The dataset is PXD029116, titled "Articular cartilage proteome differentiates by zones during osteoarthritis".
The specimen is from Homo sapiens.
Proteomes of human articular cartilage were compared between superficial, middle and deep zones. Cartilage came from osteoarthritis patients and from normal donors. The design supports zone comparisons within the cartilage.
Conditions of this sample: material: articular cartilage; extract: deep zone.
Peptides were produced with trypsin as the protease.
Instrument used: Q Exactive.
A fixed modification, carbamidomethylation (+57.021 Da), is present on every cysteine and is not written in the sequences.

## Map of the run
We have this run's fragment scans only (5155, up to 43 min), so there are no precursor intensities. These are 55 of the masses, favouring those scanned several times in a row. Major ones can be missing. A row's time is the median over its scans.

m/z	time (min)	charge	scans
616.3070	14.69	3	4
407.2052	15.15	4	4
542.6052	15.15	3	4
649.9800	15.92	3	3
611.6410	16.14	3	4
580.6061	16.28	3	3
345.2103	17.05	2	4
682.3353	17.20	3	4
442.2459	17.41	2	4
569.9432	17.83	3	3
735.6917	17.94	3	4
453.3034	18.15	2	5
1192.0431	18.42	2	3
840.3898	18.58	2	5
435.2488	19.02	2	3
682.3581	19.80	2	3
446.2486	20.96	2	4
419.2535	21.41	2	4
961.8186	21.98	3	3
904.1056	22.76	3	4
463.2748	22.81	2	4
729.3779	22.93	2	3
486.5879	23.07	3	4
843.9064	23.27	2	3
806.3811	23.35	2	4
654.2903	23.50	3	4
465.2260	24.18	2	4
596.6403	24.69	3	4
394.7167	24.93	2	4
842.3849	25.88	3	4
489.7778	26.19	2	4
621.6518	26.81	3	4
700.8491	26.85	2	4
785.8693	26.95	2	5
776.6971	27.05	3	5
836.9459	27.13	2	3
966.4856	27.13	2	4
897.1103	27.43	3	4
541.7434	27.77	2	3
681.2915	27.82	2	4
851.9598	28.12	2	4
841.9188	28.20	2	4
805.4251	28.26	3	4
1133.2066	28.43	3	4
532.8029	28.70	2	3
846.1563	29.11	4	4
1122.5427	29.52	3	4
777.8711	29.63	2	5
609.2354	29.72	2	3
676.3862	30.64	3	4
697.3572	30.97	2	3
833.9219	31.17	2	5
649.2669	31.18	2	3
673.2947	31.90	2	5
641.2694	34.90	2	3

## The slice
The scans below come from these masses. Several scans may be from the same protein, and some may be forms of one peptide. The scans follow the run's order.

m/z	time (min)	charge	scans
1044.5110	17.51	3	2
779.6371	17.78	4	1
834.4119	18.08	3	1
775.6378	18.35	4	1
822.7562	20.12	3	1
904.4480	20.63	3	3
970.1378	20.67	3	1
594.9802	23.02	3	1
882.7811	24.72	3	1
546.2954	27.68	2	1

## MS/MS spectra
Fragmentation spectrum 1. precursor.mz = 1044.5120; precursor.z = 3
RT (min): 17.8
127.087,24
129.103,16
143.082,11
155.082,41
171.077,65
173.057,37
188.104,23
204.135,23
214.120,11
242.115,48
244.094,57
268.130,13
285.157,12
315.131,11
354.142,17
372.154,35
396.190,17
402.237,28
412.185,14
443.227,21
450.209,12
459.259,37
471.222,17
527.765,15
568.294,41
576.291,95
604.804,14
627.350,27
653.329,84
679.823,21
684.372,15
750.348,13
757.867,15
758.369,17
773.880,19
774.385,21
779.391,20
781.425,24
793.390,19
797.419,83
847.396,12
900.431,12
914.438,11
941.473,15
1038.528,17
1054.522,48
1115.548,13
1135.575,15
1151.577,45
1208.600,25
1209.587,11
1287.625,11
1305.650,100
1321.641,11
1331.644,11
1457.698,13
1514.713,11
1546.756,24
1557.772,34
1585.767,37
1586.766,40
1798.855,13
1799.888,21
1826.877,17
Match: none found

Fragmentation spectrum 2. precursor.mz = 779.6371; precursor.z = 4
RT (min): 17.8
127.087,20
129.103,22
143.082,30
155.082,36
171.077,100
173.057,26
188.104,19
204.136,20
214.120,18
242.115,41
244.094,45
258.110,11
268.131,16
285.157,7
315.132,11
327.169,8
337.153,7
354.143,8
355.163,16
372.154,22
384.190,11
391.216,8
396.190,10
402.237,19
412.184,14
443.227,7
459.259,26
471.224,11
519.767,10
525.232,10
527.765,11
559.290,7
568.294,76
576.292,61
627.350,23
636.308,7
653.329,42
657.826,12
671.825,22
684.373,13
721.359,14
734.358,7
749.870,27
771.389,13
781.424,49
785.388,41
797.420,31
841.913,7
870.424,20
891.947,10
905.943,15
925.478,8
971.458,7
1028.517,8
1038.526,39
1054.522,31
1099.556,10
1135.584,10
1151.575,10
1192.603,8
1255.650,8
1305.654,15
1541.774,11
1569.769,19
Match: DGAAGVKGDRGETGAVGAP[+15.9949]GAP[+15.9949]GPP[+15.9949]GSPGPAGPTGK - 75%
Annotation: 171.077 int(P[+15.9949]G), 568.294 y13++, 781.424 y9, 244.094 b3, 653.329 y15++, 242.115 int(GAP[+15.9949]), 785.388 b18++, 1038.526 y12, 155.082 int(GP), 143.082 int(AA), 749.870 b17++, 459.259 y5, 173.057 b2, 627.350 y7, 129.103 y1-H2O, 372.154 b5, 671.825 b15++, 127.087 int(GP-CO), 204.136 y2, 870.424 b20++, 402.237 y4, 1569.769 b18, 355.163 int(P[+15.9949]GAP[+15.9949]), 268.131 int(P[+15.9949]GP), 905.943 b21++, 1305.654 y15, 721.359 b16++, 412.184 int(P[+15.9949]GAP[+15.9949]G), 684.373 y8, 258.110 int(P[+15.9949]GS), 471.224 b6, 315.132 b4, 1541.774 a18, 519.767 y12++, 1135.584 y13, 525.232 int(P[+15.9949]GPP[+15.9949]GS), 925.478 y11, 354.143 b5-H2O, 327.169 int(AGPT), 1192.603 y14, 391.216 y9++, 841.913 b19++, 636.308 b14++, 285.157 int(GAVG), 559.290 y13-H2O++, 443.227 a6

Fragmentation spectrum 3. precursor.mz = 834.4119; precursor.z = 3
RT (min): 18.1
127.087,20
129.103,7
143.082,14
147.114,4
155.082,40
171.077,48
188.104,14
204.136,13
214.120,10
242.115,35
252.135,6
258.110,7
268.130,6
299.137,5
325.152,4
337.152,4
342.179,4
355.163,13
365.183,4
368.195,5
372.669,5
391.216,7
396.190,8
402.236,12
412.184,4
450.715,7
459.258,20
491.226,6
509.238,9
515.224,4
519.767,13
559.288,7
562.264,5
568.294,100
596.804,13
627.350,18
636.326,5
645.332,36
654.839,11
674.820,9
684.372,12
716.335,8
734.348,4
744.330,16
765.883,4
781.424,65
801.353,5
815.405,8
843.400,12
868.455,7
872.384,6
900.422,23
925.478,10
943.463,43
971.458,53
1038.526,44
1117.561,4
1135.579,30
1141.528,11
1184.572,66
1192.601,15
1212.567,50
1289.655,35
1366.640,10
Match: GDRGETGAVGAP[+15.9949]GAPGPP[+15.9949]GSPGPAGPTGK - 75%
Annotation: 568.294 y13++, 1184.572 a14, 781.424 y9, 971.458 b11, 1212.567 b14, 171.077 int(P[+15.9949]G), 1038.526 y12, 943.463 a11, 155.082 int(PG), 645.332 y15++, 1289.655 y15, 242.115 int(GAP[+15.9949]), 1135.579 y13, 900.422 b10, 459.258 y5, 127.087 int(PG-CO), 627.350 y7, 744.330 b8, 1192.601 y14, 143.082 int(P[+15.9949]G-CO), 519.767 y12++, 596.804 y14++, 204.136 y2, 355.163 int(PP[+15.9949]GS), 402.236 y4, 684.372 y8, 843.400 b9, 1141.528 b13, 925.478 y11, 1366.640 b16, 674.820 b16-H2O++, 509.238 int(PGPP[+15.9949]GS), 815.405 a9, 396.190 int(P[+15.9949]GAPG), 716.335 a8, 868.455 y10, 258.110 int(P[+15.9949]GS), 129.103 y1-H2O, 559.288 y13-H2O++, 450.715 b10++, 391.216 y9++, 268.130 int(GPP[+15.9949]), 252.135 int(PGP), 299.137 int(GAP[+15.9949]G), 562.264 b13-H2O++, 372.669 b8++, 636.326 y15-H2O++, 337.152 b7++, 1117.561 y13-H2O, 325.152 int(GPP[+15.9949]G), 765.883 y18++, 147.114 y1, 412.184 int(P[+15.9949]GSPG), 365.183 int(PGPP[+15.9949]), 515.224 b5

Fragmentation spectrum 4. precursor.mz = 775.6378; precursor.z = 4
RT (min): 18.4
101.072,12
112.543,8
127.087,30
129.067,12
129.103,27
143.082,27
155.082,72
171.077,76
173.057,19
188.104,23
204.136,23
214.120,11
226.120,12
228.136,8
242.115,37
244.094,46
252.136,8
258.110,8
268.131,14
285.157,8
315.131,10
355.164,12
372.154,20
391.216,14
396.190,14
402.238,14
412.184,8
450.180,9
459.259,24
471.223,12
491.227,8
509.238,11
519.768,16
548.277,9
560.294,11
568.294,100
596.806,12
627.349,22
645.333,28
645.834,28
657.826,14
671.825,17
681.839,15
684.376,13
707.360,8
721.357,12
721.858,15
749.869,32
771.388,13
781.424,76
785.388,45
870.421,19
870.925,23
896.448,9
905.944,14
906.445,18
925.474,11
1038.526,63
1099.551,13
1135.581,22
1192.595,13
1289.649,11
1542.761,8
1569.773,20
Match: DGAAGVKGDRGETGAVGAP[+15.9949]GAPGPP[+15.9949]GSPGPAGPTGK - 75%
Annotation: 568.294 y13++, 781.424 y9, 171.077 int(P[+15.9949]G), 155.082 int(PG), 1038.526 y12, 244.094 b3, 785.388 b18++, 242.115 int(GAP[+15.9949]), 749.869 b17++, 127.087 int(PG-CO), 645.834 y15++ isotope, 645.333 y15++, 143.082 int(AA), 129.103 y1-H2O, 459.259 y5, 870.925 b20++ isotope, 204.136 y2, 1135.581 y13, 627.349 y7, 1569.773 b18, 372.154 b5, 173.057 b2, 870.421 b20++, 906.445 b21++ isotope, 671.825 b15++, 519.768 y12++, 721.858 b16++ isotope, 268.131 int(GPP[+15.9949]), 396.190 int(P[+15.9949]GAPG), 905.944 b21++, 391.216 y9++, 402.238 y4, 684.376 y8, 1192.595 y14, 471.223 b6, 355.164 int(PP[+15.9949]GS), 596.806 y14++, 226.120 int(GAP), 721.357 b16++, 129.067 int(GA), 101.072 int(GA-CO), 925.474 y11, 509.238 int(PGPP[+15.9949]GS), 1289.649 y15, 315.131 b4, 258.110 int(P[+15.9949]GS), 252.136 int(PGP), 228.136 int(AGV), 285.157 int(GAVG), 412.184 int(P[+15.9949]GSPG)

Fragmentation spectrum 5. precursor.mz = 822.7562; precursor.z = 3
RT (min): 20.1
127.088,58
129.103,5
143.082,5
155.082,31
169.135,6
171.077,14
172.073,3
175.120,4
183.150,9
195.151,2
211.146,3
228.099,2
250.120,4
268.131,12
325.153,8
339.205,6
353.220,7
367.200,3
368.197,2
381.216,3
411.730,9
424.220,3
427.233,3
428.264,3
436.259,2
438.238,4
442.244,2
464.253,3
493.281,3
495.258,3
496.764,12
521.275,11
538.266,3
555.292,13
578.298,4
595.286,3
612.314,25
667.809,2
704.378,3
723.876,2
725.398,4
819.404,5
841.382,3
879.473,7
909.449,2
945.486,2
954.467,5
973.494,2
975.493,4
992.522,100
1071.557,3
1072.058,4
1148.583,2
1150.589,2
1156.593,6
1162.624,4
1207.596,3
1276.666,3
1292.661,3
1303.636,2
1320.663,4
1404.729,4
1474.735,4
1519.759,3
Match: GPP[+15.9949]GPVGPSGKDGANGIP[+15.9949]GPIGP[+15.9949]P[+15.9949]GPR - 65%
Annotation: 992.522 y10, 127.088 a2, 155.082 b2, 612.314 y6, 171.077 int(P[+15.9949]G), 555.292 y5, 268.131 b3, 496.764 y10++, 521.275 b6, 183.150 int(PI-CO), 411.730 y8++, 325.153 b4, 879.473 y9, 1156.593 y25++, 819.404 b10, 143.082 int(P[+15.9949]G-CO), 725.398 y7, 1072.058 y23++ isotope, 1404.729 y15, 975.493 y10-NH3, 250.120 b3-H2O, 1474.735 b17, 175.120 y1, 438.238 int(PVGPS), 578.298 b7, 1162.624 y12, 595.286 y6-NH3, 424.220 int(P[+15.9949]GPVG), 493.281 a6, 1276.666 y13, 1519.759 y16, 538.266 y5-NH3, 367.200 int(P[+15.9949]GPV), 172.073 int(NG), 1071.557 y23++, 464.253 int(PP[+15.9949]GPV), 495.258 int(PVGPSG), 381.216 int(IP[+15.9949]GP), 211.146 int(PI), 973.494 y21++, 442.244 y4

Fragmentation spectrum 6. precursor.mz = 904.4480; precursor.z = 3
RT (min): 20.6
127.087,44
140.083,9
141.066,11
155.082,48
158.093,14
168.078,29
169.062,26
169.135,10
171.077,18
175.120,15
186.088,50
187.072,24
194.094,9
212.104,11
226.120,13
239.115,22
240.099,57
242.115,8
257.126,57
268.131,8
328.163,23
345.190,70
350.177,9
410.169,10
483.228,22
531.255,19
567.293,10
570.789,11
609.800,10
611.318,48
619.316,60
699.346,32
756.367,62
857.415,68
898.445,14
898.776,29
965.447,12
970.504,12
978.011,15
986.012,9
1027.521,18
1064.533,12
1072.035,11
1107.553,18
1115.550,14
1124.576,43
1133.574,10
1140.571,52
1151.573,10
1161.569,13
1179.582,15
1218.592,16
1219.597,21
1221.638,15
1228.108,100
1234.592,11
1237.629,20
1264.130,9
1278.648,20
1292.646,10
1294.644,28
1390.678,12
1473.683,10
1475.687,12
Match: QGAPGASGDRGPP[+15.9949]GPVGPP[+15.9949]GLTGPAGEP[+15.9949]GR - 55%
Annotation: 1228.108 y27++, 345.190 y3, 857.415 y9, 756.367 y8, 619.316 y13++, 257.126 b3, 240.099 b3-NH3, 1140.571 y12, 186.088 b2, 155.082 int(PG), 127.087 int(PG-CO), 699.346 y7, 898.776 precursor-NH3+++, 168.078 b2-H2O, 1294.644 y14, 169.062 b2-NH3, 187.072 int(GE), 328.163 y3-NH3, 239.115 b3-H2O, 1237.629 y13, 531.255 y5, 1027.521 y11, 171.077 int(P[+15.9949]G), 175.120 y1, 1179.582 y26++, 898.445 precursor-H2O+++, 1115.550 y24++, 158.093 a2, 226.120 int(GAP), 970.504 y10, 570.789 y12++, 1072.035 y23++, 350.177 y7++, 986.012 y21++, 268.131 int(GPP[+15.9949])

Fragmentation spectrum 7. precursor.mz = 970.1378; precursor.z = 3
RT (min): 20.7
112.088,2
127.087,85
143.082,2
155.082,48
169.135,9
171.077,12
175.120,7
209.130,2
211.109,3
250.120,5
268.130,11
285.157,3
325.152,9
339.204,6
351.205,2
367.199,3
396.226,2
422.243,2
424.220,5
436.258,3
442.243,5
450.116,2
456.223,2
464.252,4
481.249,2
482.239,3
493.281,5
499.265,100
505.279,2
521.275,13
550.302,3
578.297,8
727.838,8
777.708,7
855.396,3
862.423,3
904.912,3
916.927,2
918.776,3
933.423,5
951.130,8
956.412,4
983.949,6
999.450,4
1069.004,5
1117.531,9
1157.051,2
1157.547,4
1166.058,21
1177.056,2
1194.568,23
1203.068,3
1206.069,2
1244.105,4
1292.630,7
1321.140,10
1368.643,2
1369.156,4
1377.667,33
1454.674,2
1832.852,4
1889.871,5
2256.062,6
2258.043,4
Match: GPP[+15.9949]GPVGPPGLTGPAGEP[+15.9949]GREGSP[+15.9949]GADGPP[+15.9949]GR - 70%
Annotation: 499.265 y5, 127.087 a2, 155.082 b2, 1377.667 y30++, 1194.568 y26++, 1166.058 y25++, 521.275 b6, 171.077 int(P[+15.9949]G), 268.130 b3, 1321.140 y29++, 1117.531 y24++, 325.152 b4, 578.297 b7, 951.130 y31+++, 727.838 y15++, 175.120 y1, 1292.630 y28++, 983.949 y21++, 424.220 int(P[+15.9949]GPVG), 933.423 y20++, 250.120 b3-H2O, 493.281 a6, 1069.004 y23++, 442.243 y4, 1369.156 y30-NH3++, 1157.547 y25-NH3++, 1244.105 y27++, 464.252 int(PP[+15.9949]GPV), 999.450 y11, 904.912 y19++, 211.109 int(PP[+15.9949]), 367.199 int(P[+15.9949]GPV), 482.239 y5-NH3, 855.396 y9, 918.776 y30+++, 550.302 a7, 505.279 int(PVGPPG), 351.205 int(PVGP), 456.223 int(EP[+15.9949]GR), 1454.674 y15, 112.088 imm(R-NH3), 143.082 int(P[+15.9949]G-CO), 1157.051 y25-H2O++

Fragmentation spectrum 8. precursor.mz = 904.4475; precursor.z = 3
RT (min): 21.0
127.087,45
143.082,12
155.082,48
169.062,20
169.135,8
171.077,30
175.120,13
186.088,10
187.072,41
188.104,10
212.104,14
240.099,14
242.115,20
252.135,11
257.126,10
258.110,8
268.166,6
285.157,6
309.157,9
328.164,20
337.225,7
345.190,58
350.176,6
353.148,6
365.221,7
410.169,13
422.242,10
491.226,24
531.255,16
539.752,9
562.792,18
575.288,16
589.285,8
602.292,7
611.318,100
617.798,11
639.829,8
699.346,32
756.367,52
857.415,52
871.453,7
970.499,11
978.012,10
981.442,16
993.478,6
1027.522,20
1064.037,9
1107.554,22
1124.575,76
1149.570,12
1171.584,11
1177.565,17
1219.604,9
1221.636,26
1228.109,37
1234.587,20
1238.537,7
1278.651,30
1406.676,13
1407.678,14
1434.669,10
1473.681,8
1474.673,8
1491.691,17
Match: QGAP[+15.9949]GASGDRGPP[+15.9949]GPVGPPGLTGPAGEP[+15.9949]GR - 65%
Annotation: 611.318 y13++, 1124.575 y12, 345.190 y3, 857.415 y9, 756.367 y8, 155.082 int(GP), 127.087 int(GP-CO), 187.072 int(GE), 1228.109 y27++, 699.346 y7, 1278.651 y14, 171.077 int(P[+15.9949]G), 1221.636 y13, 1107.554 y24++, 169.062 b2-NH3, 328.164 y3-NH3, 1027.522 y11, 242.115 int(GAP[+15.9949]), 562.792 y12++, 531.255 y5, 240.099 b3-NH3, 410.169 b5-NH3, 175.120 y1, 143.082 int(P[+15.9949]G-CO), 252.135 int(GPP), 1171.584 y26++, 970.499 y10, 978.012 y21++, 257.126 b3, 186.088 b2, 1064.037 y23++, 1219.604 y27-NH3++, 309.157 int(GPPG), 258.110 int(AGE), 1474.673 b17-NH3 isotope, 639.829 y14++, 1473.681 b17-NH3, 365.221 int(PPGL), 871.453 y19++, 602.292 y6, 268.166 int(PGL), 353.148 b4-NH3, 350.176 y7++

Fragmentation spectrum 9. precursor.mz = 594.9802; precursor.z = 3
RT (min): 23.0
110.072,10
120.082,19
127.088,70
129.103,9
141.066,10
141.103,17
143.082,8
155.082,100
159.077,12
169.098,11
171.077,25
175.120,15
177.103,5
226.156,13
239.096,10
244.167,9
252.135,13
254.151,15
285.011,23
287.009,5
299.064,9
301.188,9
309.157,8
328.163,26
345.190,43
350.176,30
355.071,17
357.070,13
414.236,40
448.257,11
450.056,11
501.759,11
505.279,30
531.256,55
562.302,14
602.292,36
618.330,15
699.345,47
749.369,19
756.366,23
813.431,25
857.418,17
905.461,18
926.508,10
Match: GPPGPVGPPGLTGPAGEP[+15.9949]GR - 75%
Annotation: 155.082 b2, 127.088 a2, 531.256 y5, 699.345 y7, 345.190 y3, 602.292 y6, 350.176 y7++, 505.279 b6, 328.163 y3-NH3, 171.077 int(P[+15.9949]G), 813.431 b10, 756.366 y8, 141.103 int(PA-CO), 857.418 y9, 254.151 int(GPV), 175.120 y1, 562.302 b7, 252.135 b3, 159.077 int(TG), 169.098 int(PA), 448.257 int(PPGPV), 141.066 int(TG-H2O), 926.508 b11, 309.157 b4, 143.082 int(P[+15.9949]G-CO)

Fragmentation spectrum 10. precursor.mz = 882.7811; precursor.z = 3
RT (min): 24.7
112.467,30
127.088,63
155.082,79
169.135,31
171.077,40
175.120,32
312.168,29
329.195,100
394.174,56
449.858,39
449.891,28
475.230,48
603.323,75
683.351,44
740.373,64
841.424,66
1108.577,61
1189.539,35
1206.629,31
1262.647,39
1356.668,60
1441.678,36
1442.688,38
Match: [-17.0265]-QGAPGASGDRGPPGPVGPPGLTGPAGEPGR - 90%
Annotation: 329.195 y3, 155.082 int(PG), 603.323 y13++, 841.424 y9, 740.373 y8, 127.088 int(PG-CO), 1108.577 y12, 394.174 b5, 683.351 y7, 1262.647 y14, 1442.688 b17 isotope, 1441.678 b17, 175.120 y1, 312.168 y3-NH3

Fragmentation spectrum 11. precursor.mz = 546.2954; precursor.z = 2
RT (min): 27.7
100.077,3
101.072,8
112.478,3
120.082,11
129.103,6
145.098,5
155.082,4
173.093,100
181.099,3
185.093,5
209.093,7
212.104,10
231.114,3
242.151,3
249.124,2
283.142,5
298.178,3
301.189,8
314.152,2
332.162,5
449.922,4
Match: ATGVFTTLQPG - 35%
Annotation: 173.093 b2, 120.082 imm(F), 212.104 b3-H2O, 101.072 imm(Q), 283.142 y3-H2O, 145.098 a2, 155.082 b2-H2O, 231.114 int(FT-H2O), 242.151 int(LQ), 249.124 int(FT)

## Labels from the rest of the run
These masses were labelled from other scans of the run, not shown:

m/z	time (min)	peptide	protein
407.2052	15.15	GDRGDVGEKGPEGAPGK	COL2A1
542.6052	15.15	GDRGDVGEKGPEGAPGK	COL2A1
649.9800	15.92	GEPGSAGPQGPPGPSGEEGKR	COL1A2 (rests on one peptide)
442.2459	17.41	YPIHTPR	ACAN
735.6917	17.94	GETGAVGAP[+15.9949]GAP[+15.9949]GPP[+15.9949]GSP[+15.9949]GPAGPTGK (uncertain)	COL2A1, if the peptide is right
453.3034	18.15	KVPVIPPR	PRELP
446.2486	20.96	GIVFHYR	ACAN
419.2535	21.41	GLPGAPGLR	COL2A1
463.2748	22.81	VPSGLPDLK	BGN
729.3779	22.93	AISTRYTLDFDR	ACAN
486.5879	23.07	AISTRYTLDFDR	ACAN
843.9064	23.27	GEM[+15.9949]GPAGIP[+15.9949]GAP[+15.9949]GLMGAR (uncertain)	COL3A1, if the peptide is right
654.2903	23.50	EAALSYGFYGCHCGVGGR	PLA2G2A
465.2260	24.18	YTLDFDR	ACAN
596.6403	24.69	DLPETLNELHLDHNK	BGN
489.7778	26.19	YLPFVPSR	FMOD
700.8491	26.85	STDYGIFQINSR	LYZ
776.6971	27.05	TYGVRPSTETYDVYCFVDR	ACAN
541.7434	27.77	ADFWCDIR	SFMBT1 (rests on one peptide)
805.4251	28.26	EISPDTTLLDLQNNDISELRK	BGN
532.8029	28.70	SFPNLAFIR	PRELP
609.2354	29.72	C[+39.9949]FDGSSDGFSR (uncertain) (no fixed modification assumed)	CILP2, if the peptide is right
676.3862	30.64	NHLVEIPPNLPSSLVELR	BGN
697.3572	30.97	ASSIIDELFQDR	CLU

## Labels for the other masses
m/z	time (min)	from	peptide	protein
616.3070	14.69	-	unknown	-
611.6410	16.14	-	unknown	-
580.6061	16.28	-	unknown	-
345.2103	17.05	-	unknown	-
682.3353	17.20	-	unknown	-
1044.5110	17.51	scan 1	unknown	-
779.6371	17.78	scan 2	DGAAGVKGDRGETGAVGAP[+15.9949]GAP[+15.9949]GPP[+15.9949]GSPGPAGPTGK (uncertain)	COL2A1, if the peptide is right
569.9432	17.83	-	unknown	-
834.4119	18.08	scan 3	GDRGETGAVGAP[+15.9949]GAPGPP[+15.9949]GSPGPAGPTGK (uncertain)	COL2A1, if the peptide is right
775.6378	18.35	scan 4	DGAAGVKGDRGETGAVGAP[+15.9949]GAPGPP[+15.9949]GSPGPAGPTGK (uncertain)	COL2A1, if the peptide is right
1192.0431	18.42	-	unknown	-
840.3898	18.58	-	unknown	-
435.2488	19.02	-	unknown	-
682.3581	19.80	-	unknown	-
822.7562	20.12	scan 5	GPP[+15.9949]GPVGPSGKDGANGIP[+15.9949]GPIGP[+15.9949]P[+15.9949]GPR (uncertain)	COL2A1, if the peptide is right
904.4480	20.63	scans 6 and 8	QGAP[+15.9949]GASGDRGPP[+15.9949]GPVGPPGLTGPAGEP[+15.9949]GR (uncertain)	COL2A1, if the peptide is right
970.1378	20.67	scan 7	GPP[+15.9949]GPVGPPGLTGPAGEP[+15.9949]GREGSP[+15.9949]GADGPP[+15.9949]GR (uncertain)	COL2A1, if the peptide is right
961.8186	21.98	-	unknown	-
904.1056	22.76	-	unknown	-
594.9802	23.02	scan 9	GPPGPVGPPGLTGPAGEP[+15.9949]GR (uncertain)	COL2A1, if the peptide is right
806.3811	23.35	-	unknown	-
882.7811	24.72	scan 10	[-17.0265]-QGAPGASGDRGPPGPVGPPGLTGPAGEPGR	COL2A1
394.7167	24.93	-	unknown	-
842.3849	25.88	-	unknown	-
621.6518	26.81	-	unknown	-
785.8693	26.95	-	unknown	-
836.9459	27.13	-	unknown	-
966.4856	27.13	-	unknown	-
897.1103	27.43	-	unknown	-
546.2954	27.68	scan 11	ATGVFTTLQPG (only a guess)	FN1, if the peptide is right
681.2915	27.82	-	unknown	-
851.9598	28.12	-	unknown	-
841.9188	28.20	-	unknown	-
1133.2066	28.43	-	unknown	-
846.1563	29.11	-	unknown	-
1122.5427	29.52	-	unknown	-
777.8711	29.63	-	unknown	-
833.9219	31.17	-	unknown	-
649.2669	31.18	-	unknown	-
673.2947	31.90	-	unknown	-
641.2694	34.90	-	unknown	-